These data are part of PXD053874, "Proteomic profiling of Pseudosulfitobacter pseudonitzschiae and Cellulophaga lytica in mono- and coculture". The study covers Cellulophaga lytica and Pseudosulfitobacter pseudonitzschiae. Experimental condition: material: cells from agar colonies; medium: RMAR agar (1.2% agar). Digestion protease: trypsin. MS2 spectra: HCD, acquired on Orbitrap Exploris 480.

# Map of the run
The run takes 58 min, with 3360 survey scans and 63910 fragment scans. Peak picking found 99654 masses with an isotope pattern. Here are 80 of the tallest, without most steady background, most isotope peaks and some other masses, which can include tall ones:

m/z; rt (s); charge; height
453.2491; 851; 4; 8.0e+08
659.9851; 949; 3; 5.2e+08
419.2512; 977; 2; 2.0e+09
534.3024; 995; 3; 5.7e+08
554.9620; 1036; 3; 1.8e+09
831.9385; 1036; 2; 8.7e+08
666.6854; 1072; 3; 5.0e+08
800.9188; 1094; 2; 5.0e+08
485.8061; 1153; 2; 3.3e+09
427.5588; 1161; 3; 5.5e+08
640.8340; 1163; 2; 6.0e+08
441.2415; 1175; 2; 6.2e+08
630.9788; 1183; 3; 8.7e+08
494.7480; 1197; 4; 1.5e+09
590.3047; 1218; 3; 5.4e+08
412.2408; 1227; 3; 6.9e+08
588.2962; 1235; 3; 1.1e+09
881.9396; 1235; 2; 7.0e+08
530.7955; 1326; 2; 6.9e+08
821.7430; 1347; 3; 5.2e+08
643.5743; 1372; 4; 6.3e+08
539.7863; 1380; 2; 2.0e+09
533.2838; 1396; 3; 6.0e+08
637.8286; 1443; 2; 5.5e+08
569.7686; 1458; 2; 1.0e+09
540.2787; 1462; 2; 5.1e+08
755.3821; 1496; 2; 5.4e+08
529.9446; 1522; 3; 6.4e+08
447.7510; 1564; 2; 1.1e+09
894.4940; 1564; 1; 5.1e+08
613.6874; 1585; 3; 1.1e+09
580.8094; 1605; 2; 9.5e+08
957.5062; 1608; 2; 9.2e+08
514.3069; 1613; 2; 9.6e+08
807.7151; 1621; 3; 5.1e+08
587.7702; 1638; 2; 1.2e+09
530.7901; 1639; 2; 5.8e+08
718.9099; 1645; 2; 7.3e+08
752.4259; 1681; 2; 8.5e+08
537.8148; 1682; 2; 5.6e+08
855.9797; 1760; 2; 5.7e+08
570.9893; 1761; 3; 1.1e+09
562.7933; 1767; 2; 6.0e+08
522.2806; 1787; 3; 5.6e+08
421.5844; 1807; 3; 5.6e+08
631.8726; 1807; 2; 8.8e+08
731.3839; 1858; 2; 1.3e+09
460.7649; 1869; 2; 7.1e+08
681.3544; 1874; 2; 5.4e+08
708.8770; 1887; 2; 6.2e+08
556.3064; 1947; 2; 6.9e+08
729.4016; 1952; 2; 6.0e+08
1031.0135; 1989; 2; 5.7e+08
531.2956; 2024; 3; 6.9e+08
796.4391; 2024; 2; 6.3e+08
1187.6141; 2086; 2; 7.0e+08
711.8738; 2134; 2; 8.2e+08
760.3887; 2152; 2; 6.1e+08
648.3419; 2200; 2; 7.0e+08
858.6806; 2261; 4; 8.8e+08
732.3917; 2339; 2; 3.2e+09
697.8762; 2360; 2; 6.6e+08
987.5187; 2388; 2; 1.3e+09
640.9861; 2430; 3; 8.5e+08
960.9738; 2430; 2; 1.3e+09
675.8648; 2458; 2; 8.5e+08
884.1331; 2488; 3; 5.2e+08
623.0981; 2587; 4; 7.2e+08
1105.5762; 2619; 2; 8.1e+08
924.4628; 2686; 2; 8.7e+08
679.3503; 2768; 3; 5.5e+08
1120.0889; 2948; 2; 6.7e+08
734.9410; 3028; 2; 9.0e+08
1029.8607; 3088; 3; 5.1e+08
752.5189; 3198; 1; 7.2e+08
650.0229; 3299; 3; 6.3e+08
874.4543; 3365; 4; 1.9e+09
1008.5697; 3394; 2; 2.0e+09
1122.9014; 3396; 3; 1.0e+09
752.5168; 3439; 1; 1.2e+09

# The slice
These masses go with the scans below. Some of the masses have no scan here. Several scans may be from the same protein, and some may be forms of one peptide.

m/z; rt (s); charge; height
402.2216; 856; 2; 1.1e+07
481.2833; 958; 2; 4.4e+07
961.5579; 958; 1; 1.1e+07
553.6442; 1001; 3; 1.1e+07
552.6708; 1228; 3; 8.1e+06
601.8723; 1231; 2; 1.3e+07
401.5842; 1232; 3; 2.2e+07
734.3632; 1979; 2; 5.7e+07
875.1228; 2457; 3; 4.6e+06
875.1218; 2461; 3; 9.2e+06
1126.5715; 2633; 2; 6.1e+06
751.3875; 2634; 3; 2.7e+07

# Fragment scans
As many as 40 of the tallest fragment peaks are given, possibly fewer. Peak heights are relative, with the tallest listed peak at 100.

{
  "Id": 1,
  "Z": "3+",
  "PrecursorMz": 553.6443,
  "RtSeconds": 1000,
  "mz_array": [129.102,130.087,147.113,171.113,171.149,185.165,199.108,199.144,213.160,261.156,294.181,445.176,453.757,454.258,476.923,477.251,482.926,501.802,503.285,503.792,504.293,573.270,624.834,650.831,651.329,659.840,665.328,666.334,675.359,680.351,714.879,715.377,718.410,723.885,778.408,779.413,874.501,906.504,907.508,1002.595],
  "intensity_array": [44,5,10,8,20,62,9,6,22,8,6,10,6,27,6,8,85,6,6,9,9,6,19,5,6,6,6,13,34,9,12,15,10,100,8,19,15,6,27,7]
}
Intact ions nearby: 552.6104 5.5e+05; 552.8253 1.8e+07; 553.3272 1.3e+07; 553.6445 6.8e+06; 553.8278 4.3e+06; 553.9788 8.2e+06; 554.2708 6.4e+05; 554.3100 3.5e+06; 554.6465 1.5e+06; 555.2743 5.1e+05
Annotation: 147.11 y1 +K; 261.16 y2 +N; 503.29 y4 +EL; 718.41 y6 +SK; 874.50 y8 +GV; 1002.60 y9 +K; 501.80 y9++; 624.83 y11++ +MD; 675.36 y12++ +T; 723.89 y13++ +P; 482.93 y13+++; 213.16 b2 +IV; 129.10 y1-H2O; 130.09 y1-NH3; 714.88 y13-H2O++; 715.38 y13-NH3++; 185.17 a2; 171.11 int PT-CO; 199.11 int PT; 445.18 int PTMD; 573.27 int PTMDK
Putative peptide: IVPTMDKGVSKELNK (very strong, 99%)
Source protein: Dihydrolipoyl dehydrogenase (Celly_3023, F0RCV8)

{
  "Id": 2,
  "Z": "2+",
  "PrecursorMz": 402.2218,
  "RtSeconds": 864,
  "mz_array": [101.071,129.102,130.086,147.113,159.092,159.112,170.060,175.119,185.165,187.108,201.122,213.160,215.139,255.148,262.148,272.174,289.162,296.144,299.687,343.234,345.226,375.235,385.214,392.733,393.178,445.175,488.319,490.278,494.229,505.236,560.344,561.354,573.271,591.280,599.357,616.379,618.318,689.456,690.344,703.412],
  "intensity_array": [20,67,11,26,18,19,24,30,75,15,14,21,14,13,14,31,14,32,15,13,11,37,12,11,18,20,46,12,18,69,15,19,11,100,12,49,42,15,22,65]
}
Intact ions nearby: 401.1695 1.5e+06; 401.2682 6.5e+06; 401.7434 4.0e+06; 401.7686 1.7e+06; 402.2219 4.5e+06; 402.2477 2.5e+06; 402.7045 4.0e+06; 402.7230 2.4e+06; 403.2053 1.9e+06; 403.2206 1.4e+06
Relative to scan 1, the neutral mass is about 855.48 Da lighter. Recurring here: scan 1's b2 and y1. Moved by the same mass, divided by the ion's charge: that scan's y13++ to 296.14 (y5++ here).
Annotation: 147.11 y1 +K; 393.18 y3 +MD; 494.23 y4 +T; 591.28 y5 +P; 296.14 y5++; 690.34 y6 +V; 213.16 b2 +IV; 129.10 y1-H2O; 130.09 y1-NH3; 573.27 y5-H2O; 185.17 a2; 445.18 int PTMD
Putative peptide: IVPTMDK (strong, 90%)
Source protein: Dihydrolipoyl dehydrogenase (Celly_3023, F0RCV8)
Likely co-fragmented peptide: VSQILSR (2+), giving 175.12 y1; 187.11 b2; 262.15 y2; 375.24 y3; 488.32 y4; 616.38 y5; 703.41 y6

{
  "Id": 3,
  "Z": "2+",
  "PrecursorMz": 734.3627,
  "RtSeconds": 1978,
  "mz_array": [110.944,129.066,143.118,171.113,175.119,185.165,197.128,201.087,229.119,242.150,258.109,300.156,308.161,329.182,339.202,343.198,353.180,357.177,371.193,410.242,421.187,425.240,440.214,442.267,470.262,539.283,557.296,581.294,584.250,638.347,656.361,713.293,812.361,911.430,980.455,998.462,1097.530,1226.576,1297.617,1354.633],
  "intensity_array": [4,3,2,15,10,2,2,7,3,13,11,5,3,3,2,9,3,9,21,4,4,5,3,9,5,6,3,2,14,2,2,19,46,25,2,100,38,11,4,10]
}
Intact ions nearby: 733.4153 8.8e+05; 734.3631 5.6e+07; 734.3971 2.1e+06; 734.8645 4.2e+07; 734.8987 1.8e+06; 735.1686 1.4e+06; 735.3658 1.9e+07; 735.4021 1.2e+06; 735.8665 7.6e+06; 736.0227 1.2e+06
Annotation: 175.12 y1 +R; 421.19 y3 +MD; 584.25 y4 +Y; 713.29 y5 +E; 812.36 y6 +V; 911.43 y7 +V; 998.46 y8 +S; 1097.53 y9 +V; 1226.58 y10 +E; 1297.62 y11 +A; 1354.63 y12 +G; 171.11 b2 +LG; 242.15 b3 +A; 371.19 b4 +E; 470.26 b5 +V; 557.30 b6 +S; 656.36 b7 +V; 980.46 y8-H2O; 353.18 b4-H2O; 539.28 b6-H2O; 638.35 b7-H2O; 143.12 a2; 343.20 a4; 442.27 a5; 129.07 int GA; 201.09 int AE; 229.12 int EV; 258.11 int GAE; 300.16 int AEV; 357.18 int GAEV
Putative peptide: LGAEVSVVEYMDR (very strong, 99%)
Source protein: Dihydrolipoyl dehydrogenase (Celly_3023, F0RCV8)

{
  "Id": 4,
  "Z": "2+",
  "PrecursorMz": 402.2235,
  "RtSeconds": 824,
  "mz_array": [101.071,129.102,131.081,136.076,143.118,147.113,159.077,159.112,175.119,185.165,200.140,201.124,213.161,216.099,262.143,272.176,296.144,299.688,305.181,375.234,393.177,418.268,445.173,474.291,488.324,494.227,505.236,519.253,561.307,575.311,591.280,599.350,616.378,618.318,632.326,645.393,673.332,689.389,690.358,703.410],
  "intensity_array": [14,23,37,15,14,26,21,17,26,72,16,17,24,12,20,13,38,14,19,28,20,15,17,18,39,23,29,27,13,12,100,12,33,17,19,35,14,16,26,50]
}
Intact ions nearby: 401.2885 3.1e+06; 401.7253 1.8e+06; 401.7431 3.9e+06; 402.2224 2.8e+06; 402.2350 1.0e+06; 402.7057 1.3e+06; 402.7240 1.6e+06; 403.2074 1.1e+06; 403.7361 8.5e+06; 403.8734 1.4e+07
Same precursor as scan 2. Recurring here: that scan's b2, y1, y3, y4, y5, y5++ and y6.
Annotation: 147.11 y1 +K; 262.14 y2 +D; 393.18 y3 +M; 494.23 y4 +T; 591.28 y5 +P; 296.14 y5++; 690.36 y6 +V; 213.16 b2 +IV; 129.10 y1-H2O; 673.33 y6-NH3; 185.17 a2; 445.17 int PTMD
Putative peptide: IVPTMDK (strong, 90%)
Source protein: Dihydrolipoyl dehydrogenase (Celly_3023, F0RCV8)

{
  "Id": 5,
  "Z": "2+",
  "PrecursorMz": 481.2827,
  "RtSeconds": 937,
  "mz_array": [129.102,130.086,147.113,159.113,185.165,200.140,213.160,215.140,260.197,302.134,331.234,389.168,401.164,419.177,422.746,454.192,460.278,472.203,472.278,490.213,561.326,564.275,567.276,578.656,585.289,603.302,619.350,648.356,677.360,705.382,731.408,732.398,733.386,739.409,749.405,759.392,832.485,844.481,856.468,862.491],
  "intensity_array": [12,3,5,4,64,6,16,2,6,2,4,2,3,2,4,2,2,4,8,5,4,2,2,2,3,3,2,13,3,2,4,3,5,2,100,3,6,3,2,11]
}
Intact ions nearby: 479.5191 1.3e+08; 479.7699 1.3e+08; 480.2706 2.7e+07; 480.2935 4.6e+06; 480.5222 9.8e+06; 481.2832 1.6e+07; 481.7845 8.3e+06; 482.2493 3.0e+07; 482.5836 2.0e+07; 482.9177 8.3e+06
Annotation: 147.11 y1 +K; 260.20 y2 +L; 331.23 y3 +A; 460.28 y4 +E; 561.33 y5 +T; 648.36 y6 +S; 749.41 y7 +T; 862.49 y8 +I; 213.16 b2 +VI; 129.10 y1-H2O; 130.09 y1-NH3; 844.48 y8-H2O; 422.75 y8-H2O++; 185.17 a2; 472.28 precursor-H2O++; 215.14 int IT; 302.13 int TEA; 389.17 int STEA; 419.18 int TSTE
Putative peptide: VITSTEALK (very strong, 99%)
Source protein: Dihydrolipoyl dehydrogenase (Celly_3023, F0RCV8)

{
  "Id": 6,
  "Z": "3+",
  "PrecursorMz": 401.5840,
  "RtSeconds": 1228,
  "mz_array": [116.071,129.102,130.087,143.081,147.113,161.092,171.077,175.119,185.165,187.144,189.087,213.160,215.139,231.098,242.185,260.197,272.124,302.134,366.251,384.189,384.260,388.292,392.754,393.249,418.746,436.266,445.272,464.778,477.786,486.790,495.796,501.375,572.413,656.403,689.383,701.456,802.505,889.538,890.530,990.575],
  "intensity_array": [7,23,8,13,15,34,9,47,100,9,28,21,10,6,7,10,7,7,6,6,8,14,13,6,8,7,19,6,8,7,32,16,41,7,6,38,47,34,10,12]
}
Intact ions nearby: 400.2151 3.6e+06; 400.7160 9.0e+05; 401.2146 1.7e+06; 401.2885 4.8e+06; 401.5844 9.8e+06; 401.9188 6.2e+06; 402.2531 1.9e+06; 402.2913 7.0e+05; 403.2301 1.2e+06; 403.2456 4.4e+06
Compared with scan 5, the neutral mass is about 241.18 Da heavier. The peaks in common include scan 5's b2, y1 and y2. Shifted by that mass: that scan's y3 to 572.41 (y5 here), y4 to 701.46 (y6 here), y5 to 802.51 (y7 here), y6 to 889.54 (y8 here), y7 to 990.58 (y9 here).
Annotation: 147.11 y1 +K; 260.20 y2 +L; 388.29 y3 +K; 501.38 y4 +L; 572.41 y5 +A; 701.46 y6 +E; 802.51 y7 +T; 889.54 y8 +S; 445.27 y8++; 990.58 y9 +T; 495.80 y9++; 213.16 b2 +VI; 129.10 y1-H2O; 130.09 y1-NH3; 242.19 y2-H2O; 392.75 y7-H2O++; 436.27 y8-H2O++; 486.79 y9-H2O++; 185.17 a2; 161.09 int TS-CO; 171.08 int TS-H2O; 187.14 int IT-CO; 189.09 int TS; 215.14 int IT; 231.10 int TE; 302.13 int TEA
Putative peptide: VITSTEALKLK (very strong, 99%)
Source protein: Dihydrolipoyl dehydrogenase (Celly_3023, F0RCV8)

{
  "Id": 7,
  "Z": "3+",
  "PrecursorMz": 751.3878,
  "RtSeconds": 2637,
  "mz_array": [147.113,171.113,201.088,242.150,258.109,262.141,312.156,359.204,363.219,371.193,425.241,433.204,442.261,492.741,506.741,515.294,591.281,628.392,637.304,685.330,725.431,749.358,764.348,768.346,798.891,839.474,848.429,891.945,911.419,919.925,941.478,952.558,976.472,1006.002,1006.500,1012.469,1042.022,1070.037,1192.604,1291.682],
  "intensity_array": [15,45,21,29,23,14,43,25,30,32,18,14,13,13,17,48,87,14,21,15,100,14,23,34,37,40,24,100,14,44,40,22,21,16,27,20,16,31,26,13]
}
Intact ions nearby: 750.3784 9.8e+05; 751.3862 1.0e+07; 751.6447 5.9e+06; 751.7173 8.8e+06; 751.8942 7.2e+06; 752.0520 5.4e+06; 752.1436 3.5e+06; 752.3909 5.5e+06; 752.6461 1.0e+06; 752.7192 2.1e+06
Against scan 3, the neutral mass is about 784.43 Da heavier. Shared peaks include scan 3's b2, b3 and b4.
Annotation: 147.11 y1 +K; 262.14 y2 +D; 591.28 y5 +PTM; 749.36 y12++; 798.89 y13++ +V; 848.43 y14++ +V; 891.95 y15++ +S; 941.48 y16++ +V; 1006.00 y17++ +E; 1070.04 y19++ +GA; 171.11 b2 +LG; 242.15 b3 +A; 371.19 b4 +E; 201.09 int AE; 258.11 int GAE; 1006.50 y17++ iso1
Putative peptide: LGAEVSVVEYMDRIVPTMDK (strong, 90%)
Source protein: Dihydrolipoyl dehydrogenase (Celly_3023, F0RCV8)

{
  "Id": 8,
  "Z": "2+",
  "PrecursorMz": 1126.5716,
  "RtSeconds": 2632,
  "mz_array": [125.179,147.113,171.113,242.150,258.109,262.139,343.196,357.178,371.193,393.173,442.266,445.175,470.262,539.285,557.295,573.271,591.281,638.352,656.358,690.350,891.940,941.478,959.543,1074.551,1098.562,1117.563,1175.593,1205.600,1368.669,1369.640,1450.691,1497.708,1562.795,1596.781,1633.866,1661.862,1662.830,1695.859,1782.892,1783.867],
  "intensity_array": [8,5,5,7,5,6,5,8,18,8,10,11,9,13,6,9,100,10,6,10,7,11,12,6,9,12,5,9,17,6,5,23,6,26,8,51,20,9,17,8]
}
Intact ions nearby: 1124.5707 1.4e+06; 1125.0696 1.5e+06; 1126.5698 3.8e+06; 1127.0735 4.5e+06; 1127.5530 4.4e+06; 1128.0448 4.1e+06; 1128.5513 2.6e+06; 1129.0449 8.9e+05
Same neutral mass as scan 7, in a different charge state and at about the same time. Recurring here: that scan's b2, b3, b4, y1, y2, y5, y15++ and y16++.
Annotation: 147.11 y1 +K; 262.14 y2 +D; 393.17 y3 +M; 591.28 y5 +PT; 690.35 y6 +V; 959.54 y8 +RI; 1074.55 y9 +D; 1205.60 y10 +M; 1368.67 y11 +Y; 1497.71 y12 +E; 1596.78 y13 +V; 1695.86 y14 +V; 1782.89 y15 +S; 891.94 y15++; 941.48 y16++ +V; 171.11 b2 +LG; 242.15 b3 +A; 371.19 b4 +E; 470.26 b5 +V; 557.30 b6 +S; 656.36 b7 +V; 1562.80 b14; 1661.86 b15 +V; 573.27 y5-H2O; 539.29 b6-H2O; 638.35 b7-H2O; 343.20 a4; 442.27 a5; 1633.87 a15; 1117.56 precursor-H2O++; 258.11 int GAE; 357.18 int GAEV; 445.18 int PTMD
Putative peptide: LGAEVSVVEYMDRIVPTMDK (very strong, 99%)
Source protein: Dihydrolipoyl dehydrogenase (Celly_3023, F0RCV8)

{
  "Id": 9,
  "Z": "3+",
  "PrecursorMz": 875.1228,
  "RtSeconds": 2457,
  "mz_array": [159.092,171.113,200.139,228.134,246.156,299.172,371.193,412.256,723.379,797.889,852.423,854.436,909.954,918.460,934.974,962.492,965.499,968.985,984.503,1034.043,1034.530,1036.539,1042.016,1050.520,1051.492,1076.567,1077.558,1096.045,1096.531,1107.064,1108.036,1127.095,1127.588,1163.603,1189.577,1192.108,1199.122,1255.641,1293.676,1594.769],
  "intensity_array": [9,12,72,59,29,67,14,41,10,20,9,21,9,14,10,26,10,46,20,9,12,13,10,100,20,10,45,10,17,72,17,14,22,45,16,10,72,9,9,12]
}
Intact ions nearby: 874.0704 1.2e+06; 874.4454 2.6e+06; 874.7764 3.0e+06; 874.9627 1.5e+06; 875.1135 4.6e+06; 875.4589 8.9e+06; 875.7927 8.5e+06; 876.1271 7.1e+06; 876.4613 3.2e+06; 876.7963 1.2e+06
Compared with scan 7, this peptide measures about 371.21 Da heavier. Recurring here: scan 7's b2 and b4. Moved by the same mass, divided by the ion's charge: scan 7's y5 to 962.49 (y9 here), y12++ to 934.97 (y16++ here), y13++ to 984.50 (y17++ here), y14++ to 1034.04 (y18++ here), y15++ to 1077.56 (y19++ here).
Annotation: 962.49 y9; 723.38 y13++; 934.97 y16++ +EYM; 984.50 y17++ +V; 1034.04 y18++ +V; 1077.56 y19++ +S; 1127.10 y20++ +V; 1255.64 y23++ +GAE; 171.11 b2 +LG; 371.19 b4 +AE; 1127.59 y20++ iso1
Putative peptide: LGAEVSVVEYMDRIVPTMDKGVSK (strong, 90%)
Source protein: Dihydrolipoyl dehydrogenase (Celly_3023, F0RCV8)

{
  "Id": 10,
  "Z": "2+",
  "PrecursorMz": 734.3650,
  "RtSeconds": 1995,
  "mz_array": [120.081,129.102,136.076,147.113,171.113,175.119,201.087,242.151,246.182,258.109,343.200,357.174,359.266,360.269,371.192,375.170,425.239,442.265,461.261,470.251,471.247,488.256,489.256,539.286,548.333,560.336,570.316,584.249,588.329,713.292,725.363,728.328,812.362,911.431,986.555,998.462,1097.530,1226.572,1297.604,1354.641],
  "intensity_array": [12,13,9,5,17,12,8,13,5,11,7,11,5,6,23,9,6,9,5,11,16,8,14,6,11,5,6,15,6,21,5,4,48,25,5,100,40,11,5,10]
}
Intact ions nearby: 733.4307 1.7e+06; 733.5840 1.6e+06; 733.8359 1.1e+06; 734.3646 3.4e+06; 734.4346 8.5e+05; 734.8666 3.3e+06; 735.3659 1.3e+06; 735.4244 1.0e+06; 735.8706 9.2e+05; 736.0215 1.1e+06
Same precursor as scan 3 and at about the same time. The peaks in common include scan 3's y5, y6, y7, y8, y9, y10, y11 and y12.
Annotation: 175.12 y1 +R; 584.25 y4 +YMD; 713.29 y5 +E; 812.36 y6 +V; 911.43 y7 +V; 998.46 y8 +S; 1097.53 y9 +V; 1226.57 y10 +E; 1297.60 y11 +A; 1354.64 y12 +G; 171.11 b2 +LG; 242.15 b3 +A; 371.19 b4 +E; 539.29 b6-H2O; 343.20 a4; 725.36 precursor-H2O++; 201.09 int AE; 258.11 int GAE; 357.17 int GAEV; 136.08 imm(Y)
Putative peptide: LGAEVSVVEYMDR (very strong, 99%)
Source protein: Dihydrolipoyl dehydrogenase (Celly_3023, F0RCV8)

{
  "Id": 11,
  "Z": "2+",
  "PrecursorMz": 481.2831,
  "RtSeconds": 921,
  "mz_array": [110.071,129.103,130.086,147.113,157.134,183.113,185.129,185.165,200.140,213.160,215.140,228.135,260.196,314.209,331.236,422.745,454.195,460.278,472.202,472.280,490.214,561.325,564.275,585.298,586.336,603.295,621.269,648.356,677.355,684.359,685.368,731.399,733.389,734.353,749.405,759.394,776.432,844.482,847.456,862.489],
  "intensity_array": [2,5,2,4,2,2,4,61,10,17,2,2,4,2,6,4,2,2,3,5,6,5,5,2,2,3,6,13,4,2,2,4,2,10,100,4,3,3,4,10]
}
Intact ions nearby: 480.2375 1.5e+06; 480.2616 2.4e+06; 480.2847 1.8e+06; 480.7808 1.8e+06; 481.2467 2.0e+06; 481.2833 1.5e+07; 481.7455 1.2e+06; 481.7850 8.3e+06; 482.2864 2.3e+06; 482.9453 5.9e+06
The same precursor as scan 5 and at about the same time. Shared peaks include that scan's y1, y2, y3, y4, y5, y6, y7 and y8.
Annotation: 147.11 y1 +K; 260.20 y2 +L; 331.24 y3 +A; 460.28 y4 +E; 561.33 y5 +T; 648.36 y6 +S; 749.41 y7 +T; 862.49 y8 +I; 213.16 b2 +VI; 314.21 b3 +T; 129.10 y1-H2O; 130.09 y1-NH3; 731.40 y7-H2O; 844.48 y8-H2O; 422.75 y8-H2O++; 684.36 b7-H2O; 185.17 a2; 472.28 precursor-H2O++; 157.13 int AL-CO; 185.13 int AL; 215.14 int IT
Putative peptide: VITSTEALK (very strong, 99%)
Source protein: Dihydrolipoyl dehydrogenase (Celly_3023, F0RCV8)

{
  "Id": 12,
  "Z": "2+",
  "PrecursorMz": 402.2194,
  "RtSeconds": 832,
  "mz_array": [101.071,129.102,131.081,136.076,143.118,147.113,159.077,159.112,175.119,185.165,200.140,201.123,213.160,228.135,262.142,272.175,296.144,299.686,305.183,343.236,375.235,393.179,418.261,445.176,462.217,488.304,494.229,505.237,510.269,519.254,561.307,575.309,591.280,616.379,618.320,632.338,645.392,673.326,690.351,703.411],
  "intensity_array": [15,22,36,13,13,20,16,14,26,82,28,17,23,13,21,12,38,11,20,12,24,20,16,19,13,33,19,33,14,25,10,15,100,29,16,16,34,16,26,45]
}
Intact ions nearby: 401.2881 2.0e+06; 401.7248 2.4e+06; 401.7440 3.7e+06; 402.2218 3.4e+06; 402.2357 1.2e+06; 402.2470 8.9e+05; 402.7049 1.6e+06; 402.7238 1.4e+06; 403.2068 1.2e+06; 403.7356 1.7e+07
Same precursor as scan 2. Recurring here: scan 2's b2, y1, y3, y4, y5, y5++ and y6.
Annotation: 147.11 y1 +K; 262.14 y2 +D; 393.18 y3 +M; 494.23 y4 +T; 591.28 y5 +P; 296.14 y5++; 690.35 y6 +V; 213.16 b2 +IV; 129.10 y1-H2O; 673.33 y6-NH3; 185.17 a2; 445.18 int PTMD
Putative peptide: IVPTMDK (strong, 95%)
Source protein: Dihydrolipoyl dehydrogenase (Celly_3023, F0RCV8)

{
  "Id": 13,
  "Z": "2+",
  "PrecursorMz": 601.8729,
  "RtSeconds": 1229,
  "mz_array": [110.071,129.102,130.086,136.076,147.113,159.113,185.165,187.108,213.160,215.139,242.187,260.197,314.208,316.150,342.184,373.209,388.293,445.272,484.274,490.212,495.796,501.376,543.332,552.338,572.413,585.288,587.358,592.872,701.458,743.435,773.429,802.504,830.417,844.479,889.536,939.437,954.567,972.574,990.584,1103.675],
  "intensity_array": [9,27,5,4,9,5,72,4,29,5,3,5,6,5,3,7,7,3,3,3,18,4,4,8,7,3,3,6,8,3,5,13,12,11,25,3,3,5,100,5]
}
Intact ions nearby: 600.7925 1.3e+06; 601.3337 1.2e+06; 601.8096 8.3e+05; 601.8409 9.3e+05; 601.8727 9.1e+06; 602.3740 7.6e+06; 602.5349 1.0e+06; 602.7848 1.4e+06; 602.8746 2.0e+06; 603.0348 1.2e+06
The same neutral mass as scan 6, at another charge and at about the same time. The peaks in common include scan 6's y4, y5, y6, y7, y8, y8++, y9 and y9++.
Annotation: 147.11 y1 +K; 260.20 y2 +L; 388.29 y3 +K; 501.38 y4 +L; 572.41 y5 +A; 701.46 y6 +E; 802.50 y7 +T; 889.54 y8 +S; 445.27 y8++; 990.58 y9 +T; 495.80 y9++; 1103.68 y10 +I; 552.34 y10++; 213.16 b2 +VI; 314.21 b3 +T; 129.10 y1-H2O; 130.09 y1-NH3; 242.19 y2-H2O; 972.57 y9-H2O; 543.33 y10-H2O++; 484.27 b5-H2O; 185.17 a2; 592.87 precursor-H2O++; 215.14 int IT
Putative peptide: VITSTEALKLK (very strong, 99%)
Source protein: Dihydrolipoyl dehydrogenase (Celly_3023, F0RCV8)

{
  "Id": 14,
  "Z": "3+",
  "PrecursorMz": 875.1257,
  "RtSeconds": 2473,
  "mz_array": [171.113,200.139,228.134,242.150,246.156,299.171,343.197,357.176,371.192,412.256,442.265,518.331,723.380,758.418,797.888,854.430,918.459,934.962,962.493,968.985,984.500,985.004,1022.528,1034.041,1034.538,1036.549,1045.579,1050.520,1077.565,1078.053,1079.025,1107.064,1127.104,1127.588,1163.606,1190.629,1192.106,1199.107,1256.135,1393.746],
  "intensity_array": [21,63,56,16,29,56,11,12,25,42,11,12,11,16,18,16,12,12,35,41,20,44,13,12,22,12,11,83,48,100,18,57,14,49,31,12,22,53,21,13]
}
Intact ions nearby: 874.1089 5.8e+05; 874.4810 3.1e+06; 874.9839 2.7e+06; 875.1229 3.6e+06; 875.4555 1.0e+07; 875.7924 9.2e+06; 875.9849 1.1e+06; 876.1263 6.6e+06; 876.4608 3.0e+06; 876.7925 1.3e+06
The same precursor as scan 9 and at about the same time. Recurring here: scan 9's b4, y9, y13++, y16++, y17++, y18++, y19++ and y20++.
Annotation: 518.33 y5; 962.49 y9; 723.38 y13++; 934.96 y16++ +EYM; 984.50 y17++ +V; 1034.04 y18++ +V; 1077.57 y19++ +S; 1127.10 y20++ +V; 171.11 b2 +LG; 242.15 b3 +A; 371.19 b4 +E; 343.20 a4; 985.00 y17++ iso1; 1034.54 y18++ iso1
Putative peptide: LGAEVSVVEYMDRIVPTMDKGVSK (strong, 90%)
Source protein: Dihydrolipoyl dehydrogenase (Celly_3023, F0RCV8)

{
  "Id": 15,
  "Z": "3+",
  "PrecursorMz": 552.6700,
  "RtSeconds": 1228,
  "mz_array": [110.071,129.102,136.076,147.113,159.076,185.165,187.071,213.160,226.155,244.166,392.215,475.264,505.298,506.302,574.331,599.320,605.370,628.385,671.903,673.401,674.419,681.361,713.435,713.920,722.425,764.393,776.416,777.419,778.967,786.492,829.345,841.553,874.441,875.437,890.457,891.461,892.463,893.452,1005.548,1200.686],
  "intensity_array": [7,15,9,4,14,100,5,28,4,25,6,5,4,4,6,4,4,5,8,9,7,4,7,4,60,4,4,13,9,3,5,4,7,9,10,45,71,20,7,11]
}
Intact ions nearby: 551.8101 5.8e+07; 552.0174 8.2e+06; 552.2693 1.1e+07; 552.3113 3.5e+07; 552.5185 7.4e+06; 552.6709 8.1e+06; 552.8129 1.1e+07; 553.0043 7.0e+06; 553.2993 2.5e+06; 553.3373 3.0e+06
Compared with scan 13, this peptide measures about 453.26 Da heavier. Shared peaks include that scan's b2 and y1. Moved by the same mass, divided by the ion's charge: that scan's y3 to 841.55 (y7 here), y8++ to 671.90 (y12++ here), y9++ to 722.43 (y13++ here), y10++ to 778.97 (y14++ here).
Annotation: 147.11 y1 +K; 244.17 y2 +P; 841.55 y7; 628.39 y11++; 671.90 y12++ +S; 722.43 y13++ +T; 778.97 y14++ +I; 213.16 b2 +VI; 129.10 y1-H2O; 226.16 y2-H2O; 185.17 a2
Putative peptide: VITSTEALKLKEVPK (very strong, 99%)
Source protein: Dihydrolipoyl dehydrogenase (Celly_3023, F0RCV8)
Likely co-fragmented peptide: VINGDVLTGSK (2+), giving 392.22 y4; 505.30 y5; 776.42 y8; 890.46 y9

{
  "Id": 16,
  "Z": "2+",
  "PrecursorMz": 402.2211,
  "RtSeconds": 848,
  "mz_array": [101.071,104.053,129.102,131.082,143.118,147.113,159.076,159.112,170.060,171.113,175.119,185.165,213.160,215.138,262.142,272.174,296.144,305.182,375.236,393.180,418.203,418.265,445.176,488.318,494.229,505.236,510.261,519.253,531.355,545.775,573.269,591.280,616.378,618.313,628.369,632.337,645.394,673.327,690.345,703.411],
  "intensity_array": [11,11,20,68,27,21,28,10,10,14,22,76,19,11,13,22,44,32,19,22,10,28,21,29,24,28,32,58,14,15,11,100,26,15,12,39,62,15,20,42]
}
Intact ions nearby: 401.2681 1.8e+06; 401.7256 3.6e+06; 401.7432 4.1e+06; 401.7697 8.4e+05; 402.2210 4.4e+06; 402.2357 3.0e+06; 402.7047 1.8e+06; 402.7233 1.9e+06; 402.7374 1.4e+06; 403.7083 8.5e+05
The same precursor as scan 2 and at about the same time. Shared peaks include that scan's b2, y1, y3, y4, y5, y5++ and y6.
Annotation: 147.11 y1 +K; 262.14 y2 +D; 393.18 y3 +M; 494.23 y4 +T; 591.28 y5 +P; 296.14 y5++; 690.35 y6 +V; 213.16 b2 +IV; 129.10 y1-H2O; 573.27 y5-H2O; 673.33 y6-NH3; 185.17 a2; 445.18 int PTMD; 104.05 imm(M)
Putative peptide: IVPTMDK (very strong, 98%)
Source protein: Dihydrolipoyl dehydrogenase (Celly_3023, F0RCV8)
Likely co-fragmented peptide: VSQILSR (2+), giving 175.12 y1; 375.24 y3; 488.32 y4; 616.38 y5; 628.37 b6; 703.41 y6

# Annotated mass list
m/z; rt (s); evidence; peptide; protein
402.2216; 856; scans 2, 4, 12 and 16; IVPTMDK; Dihydrolipoyl dehydrogenase (F0RCV8)
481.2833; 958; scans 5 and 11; VITSTEALK; Dihydrolipoyl dehydrogenase (F0RCV8)
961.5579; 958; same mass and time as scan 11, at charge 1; VITSTEALK; Dihydrolipoyl dehydrogenase (F0RCV8)
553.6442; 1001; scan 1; IVPTMDKGVSKELNK; Dihydrolipoyl dehydrogenase (F0RCV8)
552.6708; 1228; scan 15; VITSTEALKLKEVPK; Dihydrolipoyl dehydrogenase (F0RCV8)
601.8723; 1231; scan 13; VITSTEALKLK; Dihydrolipoyl dehydrogenase (F0RCV8)
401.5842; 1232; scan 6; VITSTEALKLK; Dihydrolipoyl dehydrogenase (F0RCV8)
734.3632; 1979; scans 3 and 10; LGAEVSVVEYMDR; Dihydrolipoyl dehydrogenase (F0RCV8)
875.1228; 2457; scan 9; LGAEVSVVEYMDRIVPTMDKGVSK; Dihydrolipoyl dehydrogenase (F0RCV8)
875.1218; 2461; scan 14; LGAEVSVVEYMDRIVPTMDKGVSK; Dihydrolipoyl dehydrogenase (F0RCV8)
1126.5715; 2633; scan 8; LGAEVSVVEYMDRIVPTMDK; Dihydrolipoyl dehydrogenase (F0RCV8)
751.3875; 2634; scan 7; LGAEVSVVEYMDRIVPTMDK; Dihydrolipoyl dehydrogenase (F0RCV8)

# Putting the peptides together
- Scans 1, 2, 3, 4, 5, 6, 7, 8, 9, 10, 11, 12, 13, 14, 15 and 16: 8 peptides of Dihydrolipoyl dehydrogenase (Celly_3023, F0RCV8). These scans cover residues 182-196 and 217-244 of its 488 residues.